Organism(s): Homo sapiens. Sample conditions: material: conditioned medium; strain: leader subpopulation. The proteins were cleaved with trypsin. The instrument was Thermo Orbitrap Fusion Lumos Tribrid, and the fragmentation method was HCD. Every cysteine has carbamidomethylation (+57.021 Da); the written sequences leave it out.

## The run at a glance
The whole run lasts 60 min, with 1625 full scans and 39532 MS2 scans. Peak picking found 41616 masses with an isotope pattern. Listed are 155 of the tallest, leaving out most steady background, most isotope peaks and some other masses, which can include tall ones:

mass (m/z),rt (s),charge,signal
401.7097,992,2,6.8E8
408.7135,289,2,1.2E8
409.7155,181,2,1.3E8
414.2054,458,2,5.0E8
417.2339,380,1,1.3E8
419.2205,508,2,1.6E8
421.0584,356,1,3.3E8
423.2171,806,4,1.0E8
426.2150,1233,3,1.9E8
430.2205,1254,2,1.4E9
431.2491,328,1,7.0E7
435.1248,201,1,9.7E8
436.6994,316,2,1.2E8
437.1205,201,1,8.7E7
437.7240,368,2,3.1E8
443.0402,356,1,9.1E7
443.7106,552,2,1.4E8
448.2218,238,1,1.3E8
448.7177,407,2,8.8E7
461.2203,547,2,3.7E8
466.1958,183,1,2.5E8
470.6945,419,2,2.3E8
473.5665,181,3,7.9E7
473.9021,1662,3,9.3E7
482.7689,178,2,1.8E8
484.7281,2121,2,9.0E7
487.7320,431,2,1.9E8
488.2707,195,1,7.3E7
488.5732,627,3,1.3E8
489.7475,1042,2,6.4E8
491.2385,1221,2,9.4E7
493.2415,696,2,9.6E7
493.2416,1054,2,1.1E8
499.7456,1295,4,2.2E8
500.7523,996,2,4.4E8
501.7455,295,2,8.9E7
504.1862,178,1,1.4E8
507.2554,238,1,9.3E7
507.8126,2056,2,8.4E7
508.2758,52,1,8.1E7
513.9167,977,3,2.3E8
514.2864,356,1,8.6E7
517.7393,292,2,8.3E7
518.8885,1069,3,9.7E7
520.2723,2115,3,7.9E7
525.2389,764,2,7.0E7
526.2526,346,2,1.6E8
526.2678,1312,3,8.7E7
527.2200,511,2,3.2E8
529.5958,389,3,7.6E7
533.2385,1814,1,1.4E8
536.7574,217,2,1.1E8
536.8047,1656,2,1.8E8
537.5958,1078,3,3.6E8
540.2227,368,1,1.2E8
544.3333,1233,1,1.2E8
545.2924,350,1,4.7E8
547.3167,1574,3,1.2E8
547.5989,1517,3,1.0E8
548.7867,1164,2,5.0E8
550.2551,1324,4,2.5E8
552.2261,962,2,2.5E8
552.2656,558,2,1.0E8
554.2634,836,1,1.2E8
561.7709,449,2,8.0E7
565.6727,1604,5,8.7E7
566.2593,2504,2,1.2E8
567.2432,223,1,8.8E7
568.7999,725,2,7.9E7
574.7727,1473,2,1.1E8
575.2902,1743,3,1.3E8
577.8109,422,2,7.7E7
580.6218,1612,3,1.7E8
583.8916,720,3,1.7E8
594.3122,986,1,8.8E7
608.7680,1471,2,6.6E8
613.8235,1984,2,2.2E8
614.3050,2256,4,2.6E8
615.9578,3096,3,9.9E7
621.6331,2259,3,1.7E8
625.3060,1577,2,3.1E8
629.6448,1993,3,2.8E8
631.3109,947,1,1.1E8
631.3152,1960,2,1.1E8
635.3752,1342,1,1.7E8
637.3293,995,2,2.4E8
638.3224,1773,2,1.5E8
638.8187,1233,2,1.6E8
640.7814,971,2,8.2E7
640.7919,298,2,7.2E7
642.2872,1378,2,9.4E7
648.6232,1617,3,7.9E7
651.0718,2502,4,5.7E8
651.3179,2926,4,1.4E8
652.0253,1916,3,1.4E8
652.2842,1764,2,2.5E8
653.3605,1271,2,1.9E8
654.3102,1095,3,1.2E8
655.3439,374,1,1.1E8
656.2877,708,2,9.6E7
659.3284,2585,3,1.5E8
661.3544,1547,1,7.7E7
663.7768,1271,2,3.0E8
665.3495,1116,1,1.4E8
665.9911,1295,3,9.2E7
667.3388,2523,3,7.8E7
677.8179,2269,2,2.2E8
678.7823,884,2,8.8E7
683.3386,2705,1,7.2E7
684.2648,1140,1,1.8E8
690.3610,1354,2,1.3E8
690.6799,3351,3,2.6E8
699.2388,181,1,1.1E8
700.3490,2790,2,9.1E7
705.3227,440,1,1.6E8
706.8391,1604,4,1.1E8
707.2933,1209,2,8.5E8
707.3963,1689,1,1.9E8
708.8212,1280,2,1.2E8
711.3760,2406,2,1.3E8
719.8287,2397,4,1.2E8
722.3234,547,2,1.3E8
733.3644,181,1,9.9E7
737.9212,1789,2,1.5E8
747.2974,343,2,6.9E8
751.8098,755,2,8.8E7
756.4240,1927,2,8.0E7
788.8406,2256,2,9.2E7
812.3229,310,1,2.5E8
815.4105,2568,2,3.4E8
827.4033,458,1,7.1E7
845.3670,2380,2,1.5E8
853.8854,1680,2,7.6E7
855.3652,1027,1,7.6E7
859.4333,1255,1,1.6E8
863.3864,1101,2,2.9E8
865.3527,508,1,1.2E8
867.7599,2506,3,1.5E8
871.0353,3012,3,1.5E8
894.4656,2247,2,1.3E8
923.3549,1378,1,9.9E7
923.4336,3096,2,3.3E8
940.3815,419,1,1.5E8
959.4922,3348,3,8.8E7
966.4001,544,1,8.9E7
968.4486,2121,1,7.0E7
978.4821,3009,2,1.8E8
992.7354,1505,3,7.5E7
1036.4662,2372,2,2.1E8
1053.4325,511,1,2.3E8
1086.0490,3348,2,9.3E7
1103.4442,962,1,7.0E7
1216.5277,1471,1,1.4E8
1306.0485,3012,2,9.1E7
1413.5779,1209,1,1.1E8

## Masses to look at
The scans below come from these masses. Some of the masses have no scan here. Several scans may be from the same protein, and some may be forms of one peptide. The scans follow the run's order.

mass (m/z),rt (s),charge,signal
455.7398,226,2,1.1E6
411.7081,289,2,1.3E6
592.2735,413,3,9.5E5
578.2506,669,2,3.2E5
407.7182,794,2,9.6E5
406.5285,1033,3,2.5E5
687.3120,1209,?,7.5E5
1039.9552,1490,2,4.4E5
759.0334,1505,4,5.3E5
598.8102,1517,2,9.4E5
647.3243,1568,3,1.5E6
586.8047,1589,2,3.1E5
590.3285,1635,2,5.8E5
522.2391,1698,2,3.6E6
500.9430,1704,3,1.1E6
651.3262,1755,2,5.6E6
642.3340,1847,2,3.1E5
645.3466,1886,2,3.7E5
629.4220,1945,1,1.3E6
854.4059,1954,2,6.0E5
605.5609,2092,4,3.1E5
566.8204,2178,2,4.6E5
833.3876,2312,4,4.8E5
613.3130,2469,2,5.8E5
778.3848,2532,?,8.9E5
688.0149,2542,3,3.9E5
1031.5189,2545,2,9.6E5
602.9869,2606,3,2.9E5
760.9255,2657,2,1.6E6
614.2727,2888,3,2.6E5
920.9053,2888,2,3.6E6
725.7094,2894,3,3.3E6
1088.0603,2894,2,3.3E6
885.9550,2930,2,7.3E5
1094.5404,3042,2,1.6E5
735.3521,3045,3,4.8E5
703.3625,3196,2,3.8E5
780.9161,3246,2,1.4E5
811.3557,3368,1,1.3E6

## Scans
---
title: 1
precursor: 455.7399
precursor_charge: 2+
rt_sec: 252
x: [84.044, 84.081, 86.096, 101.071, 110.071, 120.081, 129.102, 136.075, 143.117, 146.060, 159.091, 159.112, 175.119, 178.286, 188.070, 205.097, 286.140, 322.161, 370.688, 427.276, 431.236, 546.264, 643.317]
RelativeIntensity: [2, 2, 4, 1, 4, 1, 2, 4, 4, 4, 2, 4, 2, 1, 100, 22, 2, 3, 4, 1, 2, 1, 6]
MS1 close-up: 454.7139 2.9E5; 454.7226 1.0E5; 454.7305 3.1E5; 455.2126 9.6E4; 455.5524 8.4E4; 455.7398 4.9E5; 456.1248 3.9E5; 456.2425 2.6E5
Fragment assignments: 175.119 [y1+]; 431.236 [y3+]; 546.264 [y4+]; 643.317 [y5+]; 322.161 [y5++]; 370.688 [y6++]; 143.117 [a2+]; 84.044 [imm(Q-NH3)]; 86.096 [imm(L/I)]; 101.071 [imm(Q)]
Plausible peptides:
1. GIPPDQQR - 0.90
Protein: Ubiquitin-ribosomal protein eS31 fusion protein (RPS27A, P62979) (or a close relative)

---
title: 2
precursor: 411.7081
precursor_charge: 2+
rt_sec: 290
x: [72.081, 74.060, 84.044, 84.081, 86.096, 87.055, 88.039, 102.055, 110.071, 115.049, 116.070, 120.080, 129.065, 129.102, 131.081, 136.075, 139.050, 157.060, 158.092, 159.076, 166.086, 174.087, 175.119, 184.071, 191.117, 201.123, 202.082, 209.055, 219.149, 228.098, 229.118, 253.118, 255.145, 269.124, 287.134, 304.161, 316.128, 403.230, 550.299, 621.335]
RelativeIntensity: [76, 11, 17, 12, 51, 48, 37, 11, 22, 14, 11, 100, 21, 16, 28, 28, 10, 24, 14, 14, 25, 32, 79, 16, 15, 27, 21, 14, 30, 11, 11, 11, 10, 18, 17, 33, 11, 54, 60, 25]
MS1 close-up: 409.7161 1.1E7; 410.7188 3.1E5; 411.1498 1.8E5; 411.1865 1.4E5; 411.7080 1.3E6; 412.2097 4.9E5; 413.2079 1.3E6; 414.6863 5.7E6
Fragment assignments: 175.119 [y1+]; 550.299 [y4+]; 158.092 [y1-NH3+]; 87.055 [a1+]; 74.060 [imm(T)]; 86.096 [imm(L/I)]; 88.039 [imm(D)]; 120.080 [imm(F)]
Plausible peptides:
1. NGTLFDR - 0.40
Protein: Interleukin-1 receptor-associated kinase 3 (IRAK3, Q9Y616), if the peptide is right

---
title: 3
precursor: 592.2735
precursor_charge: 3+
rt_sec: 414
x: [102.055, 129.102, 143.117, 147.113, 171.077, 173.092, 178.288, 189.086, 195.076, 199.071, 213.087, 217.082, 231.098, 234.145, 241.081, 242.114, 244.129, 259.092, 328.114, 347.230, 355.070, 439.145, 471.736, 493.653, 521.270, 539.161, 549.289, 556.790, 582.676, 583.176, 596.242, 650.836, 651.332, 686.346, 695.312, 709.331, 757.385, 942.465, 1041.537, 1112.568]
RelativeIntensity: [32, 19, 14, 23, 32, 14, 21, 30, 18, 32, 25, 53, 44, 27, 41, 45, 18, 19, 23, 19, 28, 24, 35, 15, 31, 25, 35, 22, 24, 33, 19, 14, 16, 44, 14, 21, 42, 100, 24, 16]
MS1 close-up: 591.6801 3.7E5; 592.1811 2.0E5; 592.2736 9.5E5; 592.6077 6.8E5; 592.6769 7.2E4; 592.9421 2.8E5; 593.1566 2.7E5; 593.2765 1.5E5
Fragment assignments: 147.113 [y1+]; 234.145 [y2+]; 347.230 [y3+]; 549.289 [y5+]; 686.346 [y6+]; 757.385 [y7+]; 942.465 [y9+]; 471.736 [y9++]; 1041.537 [y10+]; 521.270 [y10++]; 1112.568 [y11+]; 556.790 [y11++]; 259.092 [b2+]; 129.102 [y1-H2O+]; 241.081 [b2-H2O+]; 328.114 [b3-H2O+]; 102.055 [a1+]; 231.098 [a2+]; 171.077 [internal ST-H2O]; 173.092 [internal TA]; 189.086 [internal ST]; 199.071 [internal ES-H2O]; 217.082 [internal ES]
Plausible peptides:
1. EESESTAVGQAHSDISK - 0.99
Protein: A-kinase anchor protein 12 (AKAP12, Q02952)

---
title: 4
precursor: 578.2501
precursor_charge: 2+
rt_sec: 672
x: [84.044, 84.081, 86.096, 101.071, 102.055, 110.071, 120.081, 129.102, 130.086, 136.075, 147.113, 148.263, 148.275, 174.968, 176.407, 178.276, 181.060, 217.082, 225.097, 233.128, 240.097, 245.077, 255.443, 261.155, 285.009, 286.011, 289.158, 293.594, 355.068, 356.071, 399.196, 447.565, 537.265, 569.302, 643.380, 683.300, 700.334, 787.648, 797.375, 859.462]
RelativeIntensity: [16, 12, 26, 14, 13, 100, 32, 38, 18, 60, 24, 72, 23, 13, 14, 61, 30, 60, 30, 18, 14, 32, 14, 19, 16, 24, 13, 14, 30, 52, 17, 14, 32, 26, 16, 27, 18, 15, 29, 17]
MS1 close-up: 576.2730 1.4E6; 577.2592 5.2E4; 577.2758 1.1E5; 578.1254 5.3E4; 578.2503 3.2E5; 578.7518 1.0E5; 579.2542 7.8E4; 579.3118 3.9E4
Fragment assignments: 147.113 [y1+]; 261.155 [y2+]; 537.265 [y4+]; 700.334 [y5+]; 797.375 [y6+]; 399.196 [y6++]; 245.077 [b2+]; 129.102 [y1-H2O+]; 130.086 [y1-NH3+]; 683.300 [y5-NH3+]; 217.082 [a2+]; 84.044 [imm(E-H2O)]; 84.081 [imm(K-NH3)]; 102.055 [imm(E)]; 120.081 [imm(F)]; 136.075 [imm(Y)]
Plausible peptides:
1. DENPYFENK - 0.99
Protein: Protein SET (SET, Q01105) (or a close relative)

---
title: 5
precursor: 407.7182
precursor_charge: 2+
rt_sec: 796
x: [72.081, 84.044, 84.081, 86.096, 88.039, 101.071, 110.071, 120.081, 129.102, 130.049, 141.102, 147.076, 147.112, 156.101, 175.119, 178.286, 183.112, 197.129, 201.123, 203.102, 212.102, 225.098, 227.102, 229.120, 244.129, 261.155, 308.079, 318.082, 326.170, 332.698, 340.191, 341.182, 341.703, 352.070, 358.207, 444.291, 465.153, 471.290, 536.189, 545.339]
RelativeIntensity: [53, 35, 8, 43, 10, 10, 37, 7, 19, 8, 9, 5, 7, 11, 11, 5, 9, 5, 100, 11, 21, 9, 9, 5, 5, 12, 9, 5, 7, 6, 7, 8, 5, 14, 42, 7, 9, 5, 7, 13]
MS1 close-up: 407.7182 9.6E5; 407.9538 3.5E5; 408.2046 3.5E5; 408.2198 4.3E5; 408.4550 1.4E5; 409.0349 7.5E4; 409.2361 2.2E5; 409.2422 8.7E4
Fragment assignments: 147.112 [y1+]; 261.155 [y2+]; 358.207 [y3+]; 471.290 [y4+]; 229.120 [b2+]; 129.102 [y1-H2O+]; 244.129 [y2-NH3+]; 341.182 [y3-NH3+]; 88.039 [a1+]; 201.123 [a2+]; 326.170 [internal DLP]; 84.081 [imm(K-NH3)]; 86.096 [imm(L/I)]
Plausible peptides:
1. DIDLPNK - 0.98
Protein: Copper transport protein ATOX1 (ATOX1, O00244)

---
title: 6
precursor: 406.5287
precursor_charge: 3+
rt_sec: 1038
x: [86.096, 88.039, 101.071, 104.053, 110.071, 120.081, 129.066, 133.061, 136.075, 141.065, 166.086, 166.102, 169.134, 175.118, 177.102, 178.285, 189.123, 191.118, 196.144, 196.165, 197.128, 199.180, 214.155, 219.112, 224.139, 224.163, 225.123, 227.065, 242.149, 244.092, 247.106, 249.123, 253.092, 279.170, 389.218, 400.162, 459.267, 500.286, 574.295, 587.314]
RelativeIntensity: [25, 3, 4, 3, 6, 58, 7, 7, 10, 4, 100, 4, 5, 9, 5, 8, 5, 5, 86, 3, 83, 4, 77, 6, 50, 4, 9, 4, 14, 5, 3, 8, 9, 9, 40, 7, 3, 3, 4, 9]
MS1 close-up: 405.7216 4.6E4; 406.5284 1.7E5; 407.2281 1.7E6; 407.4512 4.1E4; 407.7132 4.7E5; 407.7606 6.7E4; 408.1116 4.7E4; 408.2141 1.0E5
Fragment assignments: 175.118 [y1+]; 459.267 [y4+]; 574.295 [y5+]; 253.092 [b2+]; 400.162 [b3+]; 88.039 [a1+]; 86.096 [imm(L/I)]; 101.071 [imm(Q)]; 104.053 [imm(M)]; 110.071 [imm(H)]; 120.081 [imm(F)]
Plausible peptides:
1. DHFLMDGQVR - 0.95
Protein: Semaphorin-4B (SEMA4B, Q9NPR2)

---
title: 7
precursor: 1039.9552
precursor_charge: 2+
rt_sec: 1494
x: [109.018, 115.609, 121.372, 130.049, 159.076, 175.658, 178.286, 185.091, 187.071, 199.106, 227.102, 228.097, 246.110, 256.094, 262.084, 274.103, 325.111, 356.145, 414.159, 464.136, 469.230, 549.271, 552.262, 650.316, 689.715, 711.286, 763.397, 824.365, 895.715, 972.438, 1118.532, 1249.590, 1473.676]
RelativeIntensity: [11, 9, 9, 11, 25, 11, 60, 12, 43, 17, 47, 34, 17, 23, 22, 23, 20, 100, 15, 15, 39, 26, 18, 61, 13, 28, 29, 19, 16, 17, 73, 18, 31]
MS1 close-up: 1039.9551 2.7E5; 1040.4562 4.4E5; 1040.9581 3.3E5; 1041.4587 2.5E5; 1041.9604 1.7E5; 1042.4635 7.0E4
Fragment assignments: 549.271 [y4+]; 650.316 [y5+]; 763.397 [y6+]; 1118.532 [y9+]; 1473.676 [y12+]; 824.365 [y14++]; 187.071 [b2+]; 274.103 [b3+]; 256.094 [b3-H2O+]; 414.159 [b5-H2O+]; 159.076 [a2+]; 246.110 [a3+]; 185.091 [internal SP]; 199.106 [internal PE-CO]; 227.102 [internal PE]; 262.084 [internal TC]; 356.145 [internal PEE]; 469.230 [internal PEEI]; 711.286 [internal PEEPEE]
Plausible peptides:
1. GESSASSPEEPEEITCLEK - 0.90
Protein: A-kinase anchor protein 12 (AKAP12, Q02952)

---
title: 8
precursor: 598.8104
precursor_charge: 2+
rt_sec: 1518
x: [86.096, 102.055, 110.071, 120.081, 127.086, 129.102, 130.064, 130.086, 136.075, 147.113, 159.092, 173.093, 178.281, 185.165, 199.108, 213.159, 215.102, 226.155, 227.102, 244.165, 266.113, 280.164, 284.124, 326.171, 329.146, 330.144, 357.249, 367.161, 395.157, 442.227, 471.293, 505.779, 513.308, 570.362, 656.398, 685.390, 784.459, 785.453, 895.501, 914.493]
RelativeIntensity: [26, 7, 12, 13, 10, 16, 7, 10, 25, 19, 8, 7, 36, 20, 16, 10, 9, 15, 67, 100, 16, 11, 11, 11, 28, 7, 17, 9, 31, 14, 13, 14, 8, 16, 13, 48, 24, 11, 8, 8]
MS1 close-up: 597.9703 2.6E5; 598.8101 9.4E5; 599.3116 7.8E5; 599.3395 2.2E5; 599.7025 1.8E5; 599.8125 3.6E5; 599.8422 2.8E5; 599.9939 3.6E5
Fragment assignments: 147.113 [y1+]; 244.165 [y2+]; 357.249 [y3+]; 471.293 [y4+]; 570.362 [y5+]; 685.390 [y6+]; 784.459 [y7+]; 505.779 [y9++]; 284.124 [b3+]; 129.102 [y1-H2O+]; 130.086 [y1-NH3+]; 226.155 [y2-H2O+]; 266.113 [b3-H2O+]; 395.157 [b4-H2O+]; 102.055 [a1+]; 199.108 [internal PE-CO]; 215.102 [internal VD]; 227.102 [internal PE]; 326.171 [internal PEV]; 329.146 [internal DVN]; 442.227 [internal DVNL]; 86.096 [imm(L/I)]
Plausible peptides:
1. EGPEVDVNLPK - 0.99
Protein: Neuroblast differentiation-associated protein AHNAK (AHNAK, Q09666)

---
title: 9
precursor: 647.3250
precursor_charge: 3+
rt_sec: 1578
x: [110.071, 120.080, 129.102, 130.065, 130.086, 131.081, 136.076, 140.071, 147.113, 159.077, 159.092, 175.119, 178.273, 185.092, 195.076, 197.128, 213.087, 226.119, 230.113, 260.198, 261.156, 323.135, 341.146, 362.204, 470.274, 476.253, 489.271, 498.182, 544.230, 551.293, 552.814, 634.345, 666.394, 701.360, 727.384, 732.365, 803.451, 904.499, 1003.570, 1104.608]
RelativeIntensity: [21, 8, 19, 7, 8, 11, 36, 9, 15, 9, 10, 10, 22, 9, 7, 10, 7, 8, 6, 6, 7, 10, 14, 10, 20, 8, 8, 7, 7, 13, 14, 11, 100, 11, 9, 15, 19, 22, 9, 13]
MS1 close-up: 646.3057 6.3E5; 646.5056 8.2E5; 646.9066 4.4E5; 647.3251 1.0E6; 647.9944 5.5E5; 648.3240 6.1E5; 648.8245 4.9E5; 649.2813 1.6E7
Fragment assignments: 175.119 [y1+]; 470.274 [y4+]; 666.394 [y6+]; 803.451 [y7+]; 904.499 [y8+]; 1003.570 [y9+]; 1104.608 [y10+]; 552.814 [y10++]; 634.345 [y11++]; 727.384 [y12++]; 213.087 [b2-H2O+]; 341.146 [b3-H2O+]; 197.128 [internal PV]; 230.113 [internal TQ]; 110.071 [imm(H)]; 136.076 [imm(Y)]; 159.092 [imm(W)]
Plausible peptides:
1. ETQQWYTVTHPVPTPR - 0.99
Protein: Semaphorin-4B (SEMA4B, Q9NPR2)

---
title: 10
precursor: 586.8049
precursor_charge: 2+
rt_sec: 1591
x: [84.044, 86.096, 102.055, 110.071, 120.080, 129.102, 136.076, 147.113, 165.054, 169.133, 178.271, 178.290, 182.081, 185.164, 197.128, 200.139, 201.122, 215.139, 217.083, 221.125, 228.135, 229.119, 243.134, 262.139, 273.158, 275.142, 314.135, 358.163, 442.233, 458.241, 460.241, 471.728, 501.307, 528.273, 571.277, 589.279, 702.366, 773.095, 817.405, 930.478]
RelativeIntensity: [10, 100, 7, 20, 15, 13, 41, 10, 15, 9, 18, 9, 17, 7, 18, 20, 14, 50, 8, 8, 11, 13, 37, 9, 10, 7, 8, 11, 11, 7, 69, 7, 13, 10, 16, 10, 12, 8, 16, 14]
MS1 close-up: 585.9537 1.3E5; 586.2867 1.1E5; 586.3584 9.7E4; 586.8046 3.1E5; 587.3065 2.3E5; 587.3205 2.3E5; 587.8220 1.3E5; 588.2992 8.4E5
Fragment assignments: 147.113 [y1+]; 262.139 [y2+]; 460.241 [y4+]; 589.279 [y5+]; 702.366 [y6+]; 930.478 [y8+]; 243.134 [b2+]; 129.102 [y1-H2O+]; 442.233 [y4-H2O+]; 571.277 [y5-H2O+]; 215.139 [a2+]; 201.122 [internal ID-CO]; 217.083 [internal TD]; 229.119 [internal ID]; 314.135 [internal PTD]; 358.163 [internal EID]; 84.044 [imm(E-H2O)]; 86.096 [imm(L/I)]; 102.055 [imm(E)]
Plausible peptides:
1. IEIDIEPTDK - 0.99
Protein: Ubiquitin-like protein NEDD8 (NEDD8, Q15843)

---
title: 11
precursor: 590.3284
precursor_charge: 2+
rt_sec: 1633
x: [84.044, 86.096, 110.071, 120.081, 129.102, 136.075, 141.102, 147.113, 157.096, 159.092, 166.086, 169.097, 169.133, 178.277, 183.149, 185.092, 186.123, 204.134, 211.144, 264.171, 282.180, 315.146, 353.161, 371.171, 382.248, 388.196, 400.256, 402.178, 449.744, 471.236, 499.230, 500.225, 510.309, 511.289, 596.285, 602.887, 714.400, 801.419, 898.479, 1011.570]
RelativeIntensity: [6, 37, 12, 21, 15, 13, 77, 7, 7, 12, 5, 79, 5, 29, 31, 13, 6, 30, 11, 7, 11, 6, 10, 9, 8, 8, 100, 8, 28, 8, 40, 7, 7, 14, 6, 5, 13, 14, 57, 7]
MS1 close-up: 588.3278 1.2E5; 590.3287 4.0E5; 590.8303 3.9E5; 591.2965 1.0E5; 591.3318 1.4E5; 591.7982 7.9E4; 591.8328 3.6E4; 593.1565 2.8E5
Fragment assignments: 147.113 [y1+]; 204.134 [y2+]; 400.256 [y4+]; 714.400 [y6+]; 801.419 [y7+]; 898.479 [y8+]; 449.744 [y8++]; 1011.570 [y9+]; 169.097 [b2+]; 282.180 [b3+]; 129.102 [y1-H2O+]; 186.123 [y2-H2O+]; 382.248 [y4-H2O+]; 511.289 [y5-NH3+]; 264.171 [b3-H2O+]; 141.102 [a2+]; 157.096 [internal VG]; 183.149 [internal PL-CO]; 185.092 [internal PS]; 211.144 [internal PL]; 315.146 [internal WQ]; 353.161 [internal PSW-H2O]; 371.171 [internal PSW]; 402.178 [internal SWQ]; 499.230 [internal PSWQ]; 596.285 [internal PSWQP]; 84.044 [imm(Q-NH3)]; 86.096 [imm(L/I)]; 159.092 [imm(W)]
Plausible peptides:
1. APLPSWQPVGK - 0.99
Protein: Intercellular adhesion molecule 1 (ICAM1, P05362)

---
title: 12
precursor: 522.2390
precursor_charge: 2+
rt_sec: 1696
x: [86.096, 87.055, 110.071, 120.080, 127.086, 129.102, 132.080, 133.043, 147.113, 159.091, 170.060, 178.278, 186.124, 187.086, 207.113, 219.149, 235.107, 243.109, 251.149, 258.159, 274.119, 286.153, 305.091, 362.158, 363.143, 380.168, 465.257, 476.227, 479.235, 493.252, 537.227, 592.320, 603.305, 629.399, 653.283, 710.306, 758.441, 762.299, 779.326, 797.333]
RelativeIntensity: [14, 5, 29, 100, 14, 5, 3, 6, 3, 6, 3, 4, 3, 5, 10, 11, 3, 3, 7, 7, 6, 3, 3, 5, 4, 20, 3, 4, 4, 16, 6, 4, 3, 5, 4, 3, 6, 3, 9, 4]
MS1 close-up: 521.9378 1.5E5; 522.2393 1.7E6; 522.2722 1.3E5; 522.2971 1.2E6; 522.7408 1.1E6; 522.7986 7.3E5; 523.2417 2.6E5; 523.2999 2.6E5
Fragment assignments: 380.168 [y3+]; 493.252 [y4+]; 274.119 [b2+]; 362.158 [y3-H2O+]; 86.096 [imm(L/I)]; 87.055 [imm(N)]; 110.071 [imm(H)]; 133.043 [imm(C(cam))]
Plausible peptides:
1. LCNYLSHH - 0.40
Protein: Polyadenylate-binding protein-interacting protein 1 (PAIP1, Q9H074), if the peptide is right

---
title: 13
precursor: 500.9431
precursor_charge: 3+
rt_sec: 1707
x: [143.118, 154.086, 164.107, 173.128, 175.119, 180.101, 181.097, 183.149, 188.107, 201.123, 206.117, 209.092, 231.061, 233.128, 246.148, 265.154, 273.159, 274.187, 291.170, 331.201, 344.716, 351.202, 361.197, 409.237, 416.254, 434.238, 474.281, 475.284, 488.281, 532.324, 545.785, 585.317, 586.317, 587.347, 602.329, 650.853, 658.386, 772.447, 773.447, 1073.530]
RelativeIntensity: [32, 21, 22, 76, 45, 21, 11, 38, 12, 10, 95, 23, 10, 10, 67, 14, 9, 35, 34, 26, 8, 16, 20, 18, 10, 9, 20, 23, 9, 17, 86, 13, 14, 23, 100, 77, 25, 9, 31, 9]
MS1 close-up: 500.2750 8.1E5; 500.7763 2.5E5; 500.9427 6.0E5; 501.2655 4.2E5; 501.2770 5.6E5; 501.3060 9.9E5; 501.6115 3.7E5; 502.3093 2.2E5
Fragment assignments: 175.119 [y1+]; 532.324 [y4+]; 344.716 [y5++]; 409.237 [y6++]; 545.785 [y9++]; 602.329 [y10++]; 650.853 [y11++]; 434.238 [y11+++]; 201.123 [b2+]; 1073.530 [y9-NH3+]; 173.128 [a2+]
Plausible peptides:
1. SLPLGSEERPFLR - 0.99
Protein: Semaphorin-4B (SEMA4B, Q9NPR2)

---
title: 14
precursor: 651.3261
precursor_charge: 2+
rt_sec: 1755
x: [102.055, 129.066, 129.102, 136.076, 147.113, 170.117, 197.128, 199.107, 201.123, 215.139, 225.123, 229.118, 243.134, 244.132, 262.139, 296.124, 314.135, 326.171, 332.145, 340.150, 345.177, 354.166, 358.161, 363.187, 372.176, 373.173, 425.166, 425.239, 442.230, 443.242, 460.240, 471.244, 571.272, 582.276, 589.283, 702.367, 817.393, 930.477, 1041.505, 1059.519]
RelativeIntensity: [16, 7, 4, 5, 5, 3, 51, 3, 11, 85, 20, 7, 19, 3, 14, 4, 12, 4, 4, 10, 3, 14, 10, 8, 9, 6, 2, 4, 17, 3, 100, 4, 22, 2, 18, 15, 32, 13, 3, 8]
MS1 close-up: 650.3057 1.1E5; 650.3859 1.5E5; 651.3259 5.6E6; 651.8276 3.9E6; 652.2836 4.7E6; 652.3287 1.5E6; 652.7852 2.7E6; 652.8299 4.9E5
Against scan 10, this peptide measures about 129.04 Da heavier. The peaks in common include that scan's y1+, y2+, y4+, y5+, y6+ and y8+. Shifted by that mass: that scan's b2+ to 372.176 (b3+ here).
Fragment assignments: 147.113 [y1+]; 262.139 [y2+]; 363.187 [y3+]; 460.240 [y4+]; 589.283 [y5+]; 702.367 [y6+]; 817.393 [y7+]; 930.477 [y8+]; 1059.519 [y9+]; 243.134 [b2+]; 372.176 [b3+]; 129.102 [y1-H2O+]; 244.132 [y2-H2O+]; 345.177 [y3-H2O+]; 442.230 [y4-H2O+]; 571.272 [y5-H2O+]; 1041.505 [y9-H2O+]; 225.123 [b2-H2O+]; 354.166 [b3-H2O+]; 582.276 [b5-H2O+]; 102.055 [a1+]; 215.139 [a2+]; 199.107 [internal PT]; 201.123 [internal ID-CO]; 229.118 [internal ID]; 296.124 [internal PTD-H2O]; 314.135 [internal PTD]; 340.150 [internal EID-H2O]; 358.161 [internal EID]; 471.244 [internal IEID]
Plausible peptides:
1. EIEIDIEPTDK - 0.99
Protein: Ubiquitin-like protein NEDD8 (NEDD8, Q15843)

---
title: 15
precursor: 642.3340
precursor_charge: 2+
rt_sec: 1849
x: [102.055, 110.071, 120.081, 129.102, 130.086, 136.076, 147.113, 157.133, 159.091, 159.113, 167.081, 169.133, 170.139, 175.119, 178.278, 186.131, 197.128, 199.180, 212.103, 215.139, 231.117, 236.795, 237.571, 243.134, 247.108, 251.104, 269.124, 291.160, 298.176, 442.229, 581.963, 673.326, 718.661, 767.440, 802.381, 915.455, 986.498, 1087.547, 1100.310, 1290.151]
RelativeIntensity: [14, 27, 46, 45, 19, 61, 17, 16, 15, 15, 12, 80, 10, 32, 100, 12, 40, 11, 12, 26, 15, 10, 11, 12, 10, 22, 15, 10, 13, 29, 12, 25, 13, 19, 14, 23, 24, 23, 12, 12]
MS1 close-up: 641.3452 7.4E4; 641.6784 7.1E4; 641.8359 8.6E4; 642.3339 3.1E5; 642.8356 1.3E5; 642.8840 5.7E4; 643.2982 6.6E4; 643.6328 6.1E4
Fragment assignments: 175.119 [y1+]; 673.326 [y5+]; 802.381 [y6+]; 915.455 [y7+]; 986.498 [y8+]; 1087.547 [y9+]; 197.128 [b2+]; 298.176 [b3+]; 169.133 [a2+]; 215.139 [internal LE-CO]; 243.134 [internal LE]; 102.055 [imm(E)]; 120.081 [imm(F)]; 136.076 [imm(Y)]
Plausible peptides:
1. PVTALEYTFSR - 0.99
Protein: Sodium/potassium-transporting ATPase subunit beta-3 (ATP1B3, P54709)

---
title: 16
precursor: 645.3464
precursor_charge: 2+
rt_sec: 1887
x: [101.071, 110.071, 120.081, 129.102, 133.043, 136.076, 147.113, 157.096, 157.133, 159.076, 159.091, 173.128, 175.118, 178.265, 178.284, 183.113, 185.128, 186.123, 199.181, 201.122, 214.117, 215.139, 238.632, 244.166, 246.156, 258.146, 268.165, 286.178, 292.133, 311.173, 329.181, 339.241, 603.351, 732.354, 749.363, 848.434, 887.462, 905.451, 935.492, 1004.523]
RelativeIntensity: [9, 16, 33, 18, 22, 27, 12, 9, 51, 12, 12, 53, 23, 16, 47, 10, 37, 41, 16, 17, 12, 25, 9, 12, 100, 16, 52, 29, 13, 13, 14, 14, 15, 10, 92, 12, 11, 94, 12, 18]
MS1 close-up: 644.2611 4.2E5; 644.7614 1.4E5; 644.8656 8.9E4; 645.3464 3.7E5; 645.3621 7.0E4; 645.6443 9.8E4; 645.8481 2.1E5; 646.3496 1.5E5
Fragment assignments: 175.118 [y1+]; 246.156 [y2+]; 749.363 [y7+]; 848.434 [y8+]; 905.451 [y9+]; 1004.523 [y10+]; 185.128 [b2+]; 286.178 [b3+]; 268.165 [b3-H2O+]; 157.133 [a2+]; 129.102 [internal VG-CO]; 157.096 [internal VG]; 159.076 [internal GT]; 173.128 [internal TV-CO]; 183.113 [internal TV-H2O]; 201.122 [internal TV]; 214.117 [internal GVG]; 215.139 [internal LT]; 258.146 [internal TVG]
Plausible peptides:
1. ALTVGVGTVMDAR - 0.99
Protein: Glucosamine-6-phosphate deaminase 1 (GNPDA1, P46926) (or a close relative)

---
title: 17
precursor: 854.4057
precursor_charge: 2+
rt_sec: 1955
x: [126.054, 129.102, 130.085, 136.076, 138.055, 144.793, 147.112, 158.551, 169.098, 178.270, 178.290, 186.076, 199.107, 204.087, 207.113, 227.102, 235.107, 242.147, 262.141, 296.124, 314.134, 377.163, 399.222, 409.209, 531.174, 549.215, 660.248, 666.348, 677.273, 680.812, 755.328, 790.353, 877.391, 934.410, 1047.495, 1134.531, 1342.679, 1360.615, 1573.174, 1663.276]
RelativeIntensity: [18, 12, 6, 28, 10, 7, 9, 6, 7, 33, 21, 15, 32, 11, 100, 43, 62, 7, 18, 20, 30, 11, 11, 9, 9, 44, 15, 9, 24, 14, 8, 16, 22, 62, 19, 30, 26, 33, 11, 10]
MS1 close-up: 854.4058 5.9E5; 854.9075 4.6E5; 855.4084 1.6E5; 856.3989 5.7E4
Fragment assignments: 147.112 [y1+]; 262.141 [y2+]; 377.163 [y3+]; 549.215 [y5+]; 677.273 [y6+]; 790.353 [y7+]; 877.391 [y8+]; 934.410 [y9+]; 1047.495 [y10+]; 1134.531 [y11+]; 1360.615 [y13+]; 680.812 [y13++]; 235.107 [b2+]; 129.102 [y1-H2O+]; 130.085 [y1-NH3+]; 660.248 [y6-NH3+]; 207.113 [a2+]; 199.107 [internal PE-CO]; 227.102 [internal PE]; 242.147 [internal LQ]; 296.124 [internal PES-H2O]; 314.134 [internal PES]; 136.076 [imm(Y)]
Plausible peptides:
1. AYIPESLGSLQGDDDK - 0.99
Protein: Semaphorin-4B (SEMA4B, Q9NPR2)

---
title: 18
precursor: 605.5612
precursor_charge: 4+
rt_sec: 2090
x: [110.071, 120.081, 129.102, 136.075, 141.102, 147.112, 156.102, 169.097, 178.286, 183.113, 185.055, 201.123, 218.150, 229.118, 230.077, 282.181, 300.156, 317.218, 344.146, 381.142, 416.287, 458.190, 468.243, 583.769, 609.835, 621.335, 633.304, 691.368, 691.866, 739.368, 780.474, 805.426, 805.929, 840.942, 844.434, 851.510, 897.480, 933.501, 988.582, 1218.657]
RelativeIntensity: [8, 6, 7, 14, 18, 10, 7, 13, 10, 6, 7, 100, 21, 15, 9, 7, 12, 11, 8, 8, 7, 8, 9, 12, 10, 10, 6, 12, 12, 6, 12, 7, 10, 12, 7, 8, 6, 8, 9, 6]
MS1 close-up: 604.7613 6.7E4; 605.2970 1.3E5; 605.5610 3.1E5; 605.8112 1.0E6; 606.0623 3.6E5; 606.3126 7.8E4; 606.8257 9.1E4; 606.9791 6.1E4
Fragment assignments: 147.112 [y1+]; 218.150 [y2+]; 317.218 [y3+]; 416.287 [y4+]; 780.474 [y7+]; 851.510 [y8+]; 988.582 [y9+]; 1218.657 [y11+]; 609.835 [y11++]; 691.368 [y12++]; 805.426 [y14++]; 840.942 [y15++]; 897.480 [y16++]; 229.118 [b2+]; 344.146 [b3+]; 458.190 [b4+]; 739.368 [b7+]; 129.102 [y1-H2O+]; 201.123 [a2+]; 141.102 [internal PA-CO]; 169.097 [internal PA]; 230.077 [internal DN]; 282.181 [internal PAL]; 300.156 [internal LAD]; 468.243 [internal PALAD]; 110.071 [imm(H)]; 136.075 [imm(Y)]; 691.866 [y12++ iso1]; 805.929 [y14++ iso1]
Plausible peptides:
1. N(deam)IDNPALADIYTEHAHQVVVAK - 0.98
Protein: WD repeat-containing protein 1 (WDR1, O75083)

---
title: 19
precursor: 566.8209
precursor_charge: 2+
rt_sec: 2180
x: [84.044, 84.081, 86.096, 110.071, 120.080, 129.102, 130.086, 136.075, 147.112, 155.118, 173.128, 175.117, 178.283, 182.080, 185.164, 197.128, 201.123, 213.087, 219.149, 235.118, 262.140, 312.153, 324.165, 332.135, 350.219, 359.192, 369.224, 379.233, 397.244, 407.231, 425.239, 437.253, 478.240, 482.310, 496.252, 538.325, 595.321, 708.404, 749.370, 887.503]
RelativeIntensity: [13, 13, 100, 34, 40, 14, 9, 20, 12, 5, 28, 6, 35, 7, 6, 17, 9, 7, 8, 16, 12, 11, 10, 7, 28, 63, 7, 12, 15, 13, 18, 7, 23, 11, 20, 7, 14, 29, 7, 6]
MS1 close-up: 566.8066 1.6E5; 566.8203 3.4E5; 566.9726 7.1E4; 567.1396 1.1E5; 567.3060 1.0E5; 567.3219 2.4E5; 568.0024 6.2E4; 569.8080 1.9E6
Fragment assignments: 147.112 [y1+]; 262.140 [y2+]; 359.192 [y3+]; 496.252 [y4+]; 595.321 [y5+]; 708.404 [y6+]; 312.153 [b3+]; 425.239 [b4+]; 538.325 [b5+]; 129.102 [y1-H2O+]; 130.086 [y1-NH3+]; 478.240 [y4-H2O+]; 407.231 [b4-H2O+]; 84.044 [a1+]; 197.128 [a2+]; 397.244 [a4+]; 173.128 [internal LS-CO]; 201.123 [internal LS]; 213.087 [internal PD]; 235.118 [internal HP]; 350.219 [internal LVH]; 84.081 [imm(K-NH3)]; 86.096 [imm(L/I)]; 110.071 [imm(H)]
Plausible peptides:
1. (pyro)-QLSILVHPDK - 0.99
Protein: DnaJ homolog subfamily C member 8 (DNAJC8, O75937)

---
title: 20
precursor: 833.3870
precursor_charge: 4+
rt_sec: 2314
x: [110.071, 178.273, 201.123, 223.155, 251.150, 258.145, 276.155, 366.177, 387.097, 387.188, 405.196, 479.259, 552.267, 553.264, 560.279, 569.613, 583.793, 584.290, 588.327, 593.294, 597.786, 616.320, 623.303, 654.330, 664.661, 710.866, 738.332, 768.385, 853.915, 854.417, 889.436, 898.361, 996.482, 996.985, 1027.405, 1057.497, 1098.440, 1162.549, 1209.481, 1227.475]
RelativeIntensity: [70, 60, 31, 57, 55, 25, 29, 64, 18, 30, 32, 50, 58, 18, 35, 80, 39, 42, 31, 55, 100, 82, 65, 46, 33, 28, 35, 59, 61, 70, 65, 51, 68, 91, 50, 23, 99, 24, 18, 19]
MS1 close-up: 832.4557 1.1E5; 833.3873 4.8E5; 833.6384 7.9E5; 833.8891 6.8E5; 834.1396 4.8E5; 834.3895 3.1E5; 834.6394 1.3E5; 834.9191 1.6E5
Fragment assignments: 276.155 [y2+]; 405.196 [y3+]; 552.267 [y4+]; 623.303 [y5+]; 738.332 [y6+]; 898.361 [y7+]; 1027.405 [y8+]; 1098.440 [y9+]; 251.150 [b2+]; 366.177 [b3+]; 479.259 [b4+]; 616.320 [b5+]; 1057.497 [b9+]; 597.786 [b10++]; 654.330 [b11++]; 710.866 [b12++]; 768.385 [b13++]; 853.915 [b15++]; 569.613 [b15+++]; 889.436 [b16++]; 593.294 [b16+++]; 996.482 [b18++]; 664.661 [b18+++]; 258.145 [y2-H2O+]; 387.188 [y3-H2O+]; 1209.481 [y10-NH3+]; 223.155 [a2+]; 588.327 [a5+]; 110.071 [imm(H)]; 854.417 [b15++ iso1]; 996.985 [b18++ iso1]
Plausible peptides:
1. HIDIHPENTHILDGNAVDLQAECDAFEEK - 0.99
Protein: Glucosamine-6-phosphate deaminase 1 (GNPDA1, P46926)

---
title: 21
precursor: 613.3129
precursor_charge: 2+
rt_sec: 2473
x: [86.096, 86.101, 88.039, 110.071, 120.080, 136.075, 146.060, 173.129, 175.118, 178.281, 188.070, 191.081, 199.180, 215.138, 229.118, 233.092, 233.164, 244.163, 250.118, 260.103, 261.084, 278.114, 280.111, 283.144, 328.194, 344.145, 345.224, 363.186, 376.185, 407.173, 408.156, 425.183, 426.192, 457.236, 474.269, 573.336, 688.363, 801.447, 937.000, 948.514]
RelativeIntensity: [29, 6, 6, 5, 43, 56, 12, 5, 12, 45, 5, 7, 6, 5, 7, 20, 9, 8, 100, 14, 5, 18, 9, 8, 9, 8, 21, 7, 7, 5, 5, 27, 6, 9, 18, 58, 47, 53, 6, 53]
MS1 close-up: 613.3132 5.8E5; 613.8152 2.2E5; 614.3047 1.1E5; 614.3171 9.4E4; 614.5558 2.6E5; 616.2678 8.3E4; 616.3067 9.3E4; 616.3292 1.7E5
Fragment assignments: 175.118 [y1+]; 345.224 [y3+]; 474.269 [y4+]; 573.336 [y5+]; 688.363 [y6+]; 801.447 [y7+]; 948.514 [y8+]; 278.114 [b2+]; 425.183 [b3+]; 328.194 [y3-NH3+]; 457.236 [y4-NH3+]; 260.103 [b2-H2O+]; 261.084 [b2-NH3+]; 407.173 [b3-H2O+]; 408.156 [b3-NH3+]; 250.118 [a2+]; 229.118 [internal LD]; 344.145 [internal DVE]; 376.185 [internal FLD]; 86.096 [imm(L/I)]; 88.039 [imm(D)]; 120.080 [imm(F)]; 136.075 [imm(Y)]
Plausible peptides:
1. NYFLDVELGR - 0.99
Protein: Cystatin-C (CST3, P01034)

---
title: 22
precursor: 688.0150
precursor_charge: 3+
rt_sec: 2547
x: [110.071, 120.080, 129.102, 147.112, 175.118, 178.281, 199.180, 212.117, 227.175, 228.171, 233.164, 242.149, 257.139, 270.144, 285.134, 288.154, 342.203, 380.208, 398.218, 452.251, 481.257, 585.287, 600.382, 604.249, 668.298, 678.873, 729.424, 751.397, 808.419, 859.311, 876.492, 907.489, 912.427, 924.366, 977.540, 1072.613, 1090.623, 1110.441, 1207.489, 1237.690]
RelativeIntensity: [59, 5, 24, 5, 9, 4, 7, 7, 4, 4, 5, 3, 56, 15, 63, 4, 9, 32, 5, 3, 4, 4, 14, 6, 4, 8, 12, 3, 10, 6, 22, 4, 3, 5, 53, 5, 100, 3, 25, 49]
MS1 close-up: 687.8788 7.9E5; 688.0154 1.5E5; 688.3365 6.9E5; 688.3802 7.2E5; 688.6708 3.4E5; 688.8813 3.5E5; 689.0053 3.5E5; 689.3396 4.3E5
Fragment assignments: 147.112 [y1+]; 452.251 [y4+]; 751.397 [y7+]; 808.419 [y8+]; 907.489 [y9+]; 585.287 [b6+]; 912.427 [b9+]; 129.102 [y1-H2O+]; 481.257 [y10-NH3++]; 120.080 [imm(F)]
Plausible peptides:
1. APITSDPTEATAVGAVEASFK - 0.90
Protein: Pyruvate kinase PKM (PKM, P14618)

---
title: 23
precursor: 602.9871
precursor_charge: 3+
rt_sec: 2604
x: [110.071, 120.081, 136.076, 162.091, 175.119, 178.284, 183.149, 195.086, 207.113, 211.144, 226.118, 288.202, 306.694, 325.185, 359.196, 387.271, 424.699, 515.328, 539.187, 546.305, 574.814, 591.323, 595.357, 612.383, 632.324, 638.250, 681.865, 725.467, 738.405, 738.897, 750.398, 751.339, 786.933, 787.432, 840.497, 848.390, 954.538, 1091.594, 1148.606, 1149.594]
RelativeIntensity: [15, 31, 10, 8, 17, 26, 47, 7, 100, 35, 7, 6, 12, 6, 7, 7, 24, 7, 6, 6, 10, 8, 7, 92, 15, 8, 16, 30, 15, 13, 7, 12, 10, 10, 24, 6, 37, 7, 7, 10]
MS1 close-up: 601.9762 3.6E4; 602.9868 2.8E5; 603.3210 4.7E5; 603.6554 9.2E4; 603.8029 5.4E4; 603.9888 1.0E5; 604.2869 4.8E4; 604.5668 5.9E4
Fragment assignments: 175.119 [y1+]; 288.202 [y2+]; 387.271 [y3+]; 515.328 [y4+]; 612.383 [y5+]; 306.694 [y5++]; 725.467 [y6+]; 840.497 [y7+]; 954.538 [y8+]; 1091.594 [y9+]; 546.305 [y9++]; 1148.606 [y10+]; 574.814 [y10++]; 632.324 [y11++]; 681.865 [y12++]; 738.405 [y13++]; 786.933 [y14++]; 595.357 [y5-NH3+]; 207.113 [a2+]; 183.149 [internal PL-CO]; 195.086 [internal GH]; 211.144 [internal PL]; 226.118 [internal PQ]; 325.185 [internal PQV]; 110.071 [imm(H)]; 120.081 [imm(F)]; 787.432 [y14++ iso1]
Plausible peptides:
1. SFPLVDGHNDLPQVLR - 0.99
Protein: Dipeptidase 3 (DPEP3, Q9H4B8)

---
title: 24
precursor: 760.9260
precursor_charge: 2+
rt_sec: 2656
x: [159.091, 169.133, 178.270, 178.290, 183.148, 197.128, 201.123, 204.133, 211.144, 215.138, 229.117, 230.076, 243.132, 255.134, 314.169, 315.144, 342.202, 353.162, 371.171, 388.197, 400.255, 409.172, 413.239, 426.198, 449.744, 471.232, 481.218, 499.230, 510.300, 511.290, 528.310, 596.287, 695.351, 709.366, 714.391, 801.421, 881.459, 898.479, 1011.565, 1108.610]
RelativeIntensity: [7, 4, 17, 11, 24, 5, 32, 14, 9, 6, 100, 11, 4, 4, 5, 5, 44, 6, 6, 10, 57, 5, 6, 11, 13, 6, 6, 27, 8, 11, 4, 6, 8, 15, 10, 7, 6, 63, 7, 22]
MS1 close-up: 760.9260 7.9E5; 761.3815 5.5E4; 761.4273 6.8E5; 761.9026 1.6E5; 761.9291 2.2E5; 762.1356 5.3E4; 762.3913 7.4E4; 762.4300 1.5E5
Compared with scan 11, this peptide measures about 341.20 Da heavier. The peaks in common include that scan's y2+, y4+, y6+, y7+, y8+, y8++ and y9+.
Fragment assignments: 204.133 [y2+]; 400.255 [y4+]; 528.310 [y5+]; 714.391 [y6+]; 801.421 [y7+]; 898.479 [y8+]; 449.744 [y8++]; 1011.565 [y9+]; 1108.610 [y10+]; 229.117 [b2+]; 342.202 [b3+]; 413.239 [b4+]; 511.290 [y5-NH3+]; 881.459 [y8-NH3+]; 201.123 [a2+]; 169.133 [internal PV-CO]; 183.148 [internal PL-CO]; 197.128 [internal PV]; 211.144 [internal PL]; 215.138 [internal EL-CO]; 243.132 [internal EL]; 314.169 [internal ELA]; 315.144 [internal WQ]; 353.162 [internal PSW-H2O]; 371.171 [internal PSW]; 499.230 [internal PSWQ]; 695.351 [internal PSWQPV]; 709.366 [internal PLPSWQ]; 159.091 [imm(W)]
Plausible peptides:
1. VELAPLPSWQPVGK - 0.99
Protein: Intercellular adhesion molecule 1 (ICAM1, P05362)

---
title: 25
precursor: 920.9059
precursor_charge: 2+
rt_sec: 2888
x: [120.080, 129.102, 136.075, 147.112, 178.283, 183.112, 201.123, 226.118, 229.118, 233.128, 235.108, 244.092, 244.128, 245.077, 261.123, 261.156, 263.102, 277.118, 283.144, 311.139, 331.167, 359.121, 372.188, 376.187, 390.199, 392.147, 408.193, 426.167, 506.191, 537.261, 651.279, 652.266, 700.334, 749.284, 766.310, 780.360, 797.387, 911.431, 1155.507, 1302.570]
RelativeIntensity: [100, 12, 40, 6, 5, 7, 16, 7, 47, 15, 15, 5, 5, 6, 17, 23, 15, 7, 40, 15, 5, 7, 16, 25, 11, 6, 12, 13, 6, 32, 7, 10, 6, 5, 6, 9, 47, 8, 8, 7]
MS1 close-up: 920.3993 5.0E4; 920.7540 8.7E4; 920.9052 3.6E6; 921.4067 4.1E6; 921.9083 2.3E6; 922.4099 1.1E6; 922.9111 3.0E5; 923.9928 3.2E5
Relative to scan 4, the neutral mass is about 685.31 Da heavier. Recurring here: that scan's y1+, y2+, y4+, y5+ and y6+.
Fragment assignments: 147.112 [y1+]; 261.156 [y2+]; 390.199 [y3+]; 537.261 [y4+]; 700.334 [y5+]; 797.387 [y6+]; 911.431 [y7+]; 1155.507 [y9+]; 1302.570 [y10+]; 229.118 [b2+]; 376.187 [b3+]; 129.102 [y1-H2O+]; 244.128 [y2-NH3+]; 372.188 [y3-H2O+]; 780.360 [y6-NH3+]; 201.123 [a2+]; 233.128 [internal PY-CO]; 235.108 [internal DF-CO]; 244.092 [internal EN]; 245.077 [internal DE]; 261.123 [internal PY]; 263.102 [internal DF]; 277.118 [internal FE]; 283.144 [internal FY-CO]; 311.139 [internal FY]; 359.121 [internal DEN]; 392.147 [internal FDE]; 408.193 [internal PYF]; 426.167 [internal DFY]; 506.191 [internal FDEN]; 651.279 [internal PYFEN]; 120.080 [imm(F)]; 136.075 [imm(Y)]
Plausible peptides:
1. IDFYFDENPYFENK - 0.99
Protein: Protein SET (SET, Q01105) (or a close relative)

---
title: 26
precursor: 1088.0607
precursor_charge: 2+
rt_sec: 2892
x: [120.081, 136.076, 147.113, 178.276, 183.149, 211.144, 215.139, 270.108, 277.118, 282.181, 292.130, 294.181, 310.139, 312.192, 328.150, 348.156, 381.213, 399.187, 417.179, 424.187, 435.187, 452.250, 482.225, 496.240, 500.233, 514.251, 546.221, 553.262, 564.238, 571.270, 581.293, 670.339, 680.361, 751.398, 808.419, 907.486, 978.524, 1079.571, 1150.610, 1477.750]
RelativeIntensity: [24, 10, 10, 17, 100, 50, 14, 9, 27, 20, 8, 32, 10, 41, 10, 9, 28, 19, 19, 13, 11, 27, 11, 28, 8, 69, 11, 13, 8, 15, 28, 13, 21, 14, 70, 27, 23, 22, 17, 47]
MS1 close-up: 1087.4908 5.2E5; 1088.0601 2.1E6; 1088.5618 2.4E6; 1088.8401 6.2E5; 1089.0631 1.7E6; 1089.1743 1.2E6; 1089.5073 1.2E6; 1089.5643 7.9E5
Compared with scan 22, this peptide measures about 113.08 Da heavier. Shared peaks include scan 22's y1+, y4+, y7+, y8+ and y9+.
Fragment assignments: 147.113 [y1+]; 294.181 [y2+]; 381.213 [y3+]; 452.250 [y4+]; 581.293 [y5+]; 680.361 [y6+]; 751.398 [y7+]; 808.419 [y8+]; 907.486 [y9+]; 978.524 [y10+]; 1079.571 [y11+]; 1150.610 [y12+]; 1477.750 [y15+]; 282.181 [b3+]; 183.149 [internal PI-CO]; 211.144 [internal PI]; 215.139 [internal IT]; 310.139 [internal PTE-H2O]; 312.192 [internal PIT]; 328.150 [internal PTE]; 399.187 [internal PTEA]; 435.187 [internal EASF]; 500.233 [internal PTEAT]; 514.251 [internal PITSD]; 571.270 [internal PTEATA]; 120.081 [imm(F)]
Plausible peptides:
1. LAPITSDPTEATAVGAVEASFK - 0.98
Protein: Pyruvate kinase PKM (PKM, P14618)

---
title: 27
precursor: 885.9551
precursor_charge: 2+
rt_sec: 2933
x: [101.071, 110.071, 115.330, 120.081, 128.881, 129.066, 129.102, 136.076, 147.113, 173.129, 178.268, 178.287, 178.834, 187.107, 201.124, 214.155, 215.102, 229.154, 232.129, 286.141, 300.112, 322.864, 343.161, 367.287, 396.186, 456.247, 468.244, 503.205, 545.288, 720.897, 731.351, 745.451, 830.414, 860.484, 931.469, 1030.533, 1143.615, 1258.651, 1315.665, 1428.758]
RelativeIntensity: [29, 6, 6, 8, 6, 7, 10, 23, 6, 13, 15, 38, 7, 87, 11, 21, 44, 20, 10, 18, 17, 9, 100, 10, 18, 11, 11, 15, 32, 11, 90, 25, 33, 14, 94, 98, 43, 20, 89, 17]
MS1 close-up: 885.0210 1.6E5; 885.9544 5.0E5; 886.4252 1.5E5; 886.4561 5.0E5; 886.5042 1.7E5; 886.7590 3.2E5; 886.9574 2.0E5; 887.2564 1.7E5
Fragment assignments: no ion series assigned
Plausible peptides: unassigned

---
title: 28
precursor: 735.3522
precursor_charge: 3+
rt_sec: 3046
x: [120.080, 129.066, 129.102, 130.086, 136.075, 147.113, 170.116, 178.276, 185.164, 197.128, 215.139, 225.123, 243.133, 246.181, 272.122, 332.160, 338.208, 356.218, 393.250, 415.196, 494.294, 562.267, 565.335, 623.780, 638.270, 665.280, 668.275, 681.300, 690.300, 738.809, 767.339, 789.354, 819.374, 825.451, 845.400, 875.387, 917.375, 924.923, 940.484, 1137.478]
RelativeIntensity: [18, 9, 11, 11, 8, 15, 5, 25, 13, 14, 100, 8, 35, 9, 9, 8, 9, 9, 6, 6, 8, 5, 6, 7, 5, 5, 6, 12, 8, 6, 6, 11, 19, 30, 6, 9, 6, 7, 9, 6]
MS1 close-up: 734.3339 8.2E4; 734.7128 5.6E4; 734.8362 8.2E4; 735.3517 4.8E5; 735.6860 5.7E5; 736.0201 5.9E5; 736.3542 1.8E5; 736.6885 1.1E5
Fragment assignments: 147.113 [y1+]; 246.181 [y2+]; 393.250 [y3+]; 197.128 [y3++]; 494.294 [y4+]; 565.335 [y5+]; 825.451 [y7+]; 940.484 [y8+]; 789.354 [y14++]; 875.387 [y16++]; 924.923 [y17++]; 243.133 [b2+]; 356.218 [b3+]; 129.102 [y1-H2O+]; 130.086 [y1-NH3+]; 225.123 [b2-H2O+]; 338.208 [b3-H2O+]; 215.139 [a2+]; 272.122 [internal VGD]; 332.160 [internal PYA]; 120.080 [imm(F)]; 136.075 [imm(Y)]
Plausible peptides:
1. EILVGDVGQTVDDPYATFVK with a calcium ion in place of two protons (+37.947 Da) (unlocalised) - 0.90
Protein: Cofilin-1 (CFL1, P23528)

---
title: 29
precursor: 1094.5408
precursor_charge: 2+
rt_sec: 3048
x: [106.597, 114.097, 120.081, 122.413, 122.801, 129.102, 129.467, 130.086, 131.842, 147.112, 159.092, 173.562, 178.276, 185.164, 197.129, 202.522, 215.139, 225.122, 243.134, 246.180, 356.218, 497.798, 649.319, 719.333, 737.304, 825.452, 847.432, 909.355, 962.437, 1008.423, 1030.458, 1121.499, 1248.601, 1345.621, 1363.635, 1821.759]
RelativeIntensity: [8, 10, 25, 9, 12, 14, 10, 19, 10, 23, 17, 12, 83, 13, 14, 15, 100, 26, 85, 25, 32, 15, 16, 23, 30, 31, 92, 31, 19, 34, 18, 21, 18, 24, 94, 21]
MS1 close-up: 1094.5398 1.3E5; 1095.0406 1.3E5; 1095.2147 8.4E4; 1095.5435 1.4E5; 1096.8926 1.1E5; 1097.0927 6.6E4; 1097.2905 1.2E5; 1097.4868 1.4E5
Fragment assignments: 147.112 [y1+]; 246.180 [y2+]; 825.452 [y7+]; 243.134 [b2+]; 356.218 [b3+]; 649.319 [b6+]; 1248.601 [b12+]; 1363.635 [b13+]; 129.102 [y1-H2O+]; 130.086 [y1-NH3+]; 225.122 [b2-H2O+]; 1345.621 [b13-H2O+]; 215.139 [a2+]; 120.081 [imm(F)]
Plausible peptides:
1. EILVGDVGQTVDDPYATFVK and a sodium ion in place of a proton (+21.982 Da), position not fixed by the fragments - 0.40
Protein: Cofilin-1 (CFL1, P23528), if the peptide is right

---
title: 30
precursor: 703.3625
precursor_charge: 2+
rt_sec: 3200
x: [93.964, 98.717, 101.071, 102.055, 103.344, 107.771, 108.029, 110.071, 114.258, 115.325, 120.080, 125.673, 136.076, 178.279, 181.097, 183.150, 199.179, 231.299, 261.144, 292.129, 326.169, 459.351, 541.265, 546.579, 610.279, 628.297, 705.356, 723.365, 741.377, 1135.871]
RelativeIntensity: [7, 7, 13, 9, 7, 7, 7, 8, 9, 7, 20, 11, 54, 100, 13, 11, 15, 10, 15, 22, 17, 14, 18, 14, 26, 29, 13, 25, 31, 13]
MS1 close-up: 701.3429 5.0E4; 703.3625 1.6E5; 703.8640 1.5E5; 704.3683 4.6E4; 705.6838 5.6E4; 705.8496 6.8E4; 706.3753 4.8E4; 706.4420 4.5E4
Fragment assignments: no ion series assigned
Plausible peptides: no peptide assigned

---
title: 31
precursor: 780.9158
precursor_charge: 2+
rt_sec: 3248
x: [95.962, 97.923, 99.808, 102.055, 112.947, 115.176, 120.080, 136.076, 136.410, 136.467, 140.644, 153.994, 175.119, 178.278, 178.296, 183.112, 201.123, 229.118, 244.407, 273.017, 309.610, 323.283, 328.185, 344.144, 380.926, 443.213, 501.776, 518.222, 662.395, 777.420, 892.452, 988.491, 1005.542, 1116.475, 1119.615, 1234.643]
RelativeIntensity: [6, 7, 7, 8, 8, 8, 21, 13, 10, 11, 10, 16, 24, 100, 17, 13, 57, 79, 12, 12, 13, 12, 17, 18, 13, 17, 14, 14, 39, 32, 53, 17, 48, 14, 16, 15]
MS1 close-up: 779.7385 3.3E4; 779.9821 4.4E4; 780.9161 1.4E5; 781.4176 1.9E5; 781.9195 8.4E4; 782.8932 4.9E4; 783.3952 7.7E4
Fragment assignments: 175.119 [y1+]; 662.395 [y5+]; 777.420 [y6+]; 892.452 [y7+]; 1005.542 [y8+]; 229.118 [b2+]; 328.185 [b3+]; 443.213 [b4+]; 201.123 [a2+]; 344.144 [internal EVD]; 102.055 [imm(E)]; 120.080 [imm(F)]
Plausible peptides:
1. VEVDIIDDNFILR - 0.99
Protein: Interferon alpha/beta receptor 1 (IFNAR1, P17181)

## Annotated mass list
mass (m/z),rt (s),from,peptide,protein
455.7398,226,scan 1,GIPPDQQR,RPS27A (or a close relative)
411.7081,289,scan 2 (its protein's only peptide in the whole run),NGTLFDR (only a guess),"IRAK3, if the peptide is right (rests on one peptide)"
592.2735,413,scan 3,EESESTAVGQAHSDISK,AKAP12
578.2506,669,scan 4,DENPYFENK,SET (or a close relative)
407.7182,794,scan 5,DIDLPNK,ATOX1
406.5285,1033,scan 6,DHFLMDGQVR,SEMA4B
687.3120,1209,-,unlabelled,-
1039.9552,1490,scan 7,GESSASSPEEPEEITCLEK,AKAP12
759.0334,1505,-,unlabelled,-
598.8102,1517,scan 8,EGPEVDVNLPK,AHNAK
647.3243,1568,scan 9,ETQQWYTVTHPVPTPR,SEMA4B
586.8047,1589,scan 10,IEIDIEPTDK,NEDD8
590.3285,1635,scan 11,APLPSWQPVGK,ICAM1
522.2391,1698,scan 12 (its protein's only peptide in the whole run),LCNYLSHH (only a guess),"PAIP1, if the peptide is right (rests on one peptide)"
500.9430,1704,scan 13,SLPLGSEERPFLR,SEMA4B
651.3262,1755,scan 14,EIEIDIEPTDK,NEDD8
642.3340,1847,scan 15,PVTALEYTFSR,ATP1B3
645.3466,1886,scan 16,ALTVGVGTVMDAR,GNPDA1 (or a close relative)
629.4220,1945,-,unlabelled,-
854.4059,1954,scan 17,AYIPESLGSLQGDDDK,SEMA4B
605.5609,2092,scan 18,N(deam)IDNPALADIYTEHAHQVVVAK,WDR1
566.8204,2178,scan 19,(pyro)-QLSILVHPDK,DNAJC8
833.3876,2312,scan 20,HIDIHPENTHILDGNAVDLQAECDAFEEK,GNPDA1
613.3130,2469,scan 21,NYFLDVELGR,CST3
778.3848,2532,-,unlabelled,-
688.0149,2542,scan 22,APITSDPTEATAVGAVEASFK,PKM
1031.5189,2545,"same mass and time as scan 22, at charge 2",APITSDPTEATAVGAVEASFK,PKM
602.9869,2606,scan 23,SFPLVDGHNDLPQVLR,DPEP3
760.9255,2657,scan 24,VELAPLPSWQPVGK,ICAM1
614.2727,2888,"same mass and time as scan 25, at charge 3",IDFYFDENPYFENK,SET (or a close relative)
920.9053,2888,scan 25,IDFYFDENPYFENK,SET (or a close relative)
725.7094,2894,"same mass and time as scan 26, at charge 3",LAPITSDPTEATAVGAVEASFK,PKM
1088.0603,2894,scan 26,LAPITSDPTEATAVGAVEASFK,PKM
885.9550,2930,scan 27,unlabelled,-
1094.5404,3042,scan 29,"EILVGDVGQTVDDPYATFVK and a sodium ion in place of a proton (+21.982 Da), position not fixed by the fragments (only a guess)","CFL1, if the peptide is right"
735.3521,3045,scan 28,EILVGDVGQTVDDPYATFVK with a calcium ion in place of two protons (+37.947 Da) (unlocalised),CFL1
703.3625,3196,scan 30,unlabelled,-
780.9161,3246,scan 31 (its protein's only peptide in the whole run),VEVDIIDDNFILR,IFNAR1 (rests on one peptide)
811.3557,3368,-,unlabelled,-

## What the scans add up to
- Scans 3 and 7: 2 peptides of A-kinase anchor protein 12 (AKAP12, Q02952). These scans cover residues 563-581 and 1616-1632 of its 1782 residues.
- Scans 4 and 25: 2 peptides of Protein SET (SET, Q01105). These scans cover residues 137-150 of its 290 residues. Each could also come from a close relative.
- Scans 6, 9, 13 and 17: 4 peptides of Semaphorin-4B (SEMA4B, Q9NPR2). These scans cover residues 49-61, 244-259, 380-395 and 425-434 of its 837 residues.
- Scans 10 and 14: 2 peptides of Ubiquitin-like protein NEDD8 (NEDD8, Q15843). These scans cover residues 12-22 of its 81 residues.
- Scans 11 and 24: 2 peptides of Intercellular adhesion molecule 1 (ICAM1, P05362). These scans cover residues 116-129 of its 532 residues.
- Scans 16 and 20: 2 peptides of Glucosamine-6-phosphate deaminase 1 (GNPDA1, P46926). These scans cover residues 96-124 and 185-197 of its 289 residues. 1 of the peptides could also come from a close relative.
- Scans 22 and 26: 2 peptides of Pyruvate kinase PKM (PKM, P14618). These scans cover residues 401-422 of its 531 residues.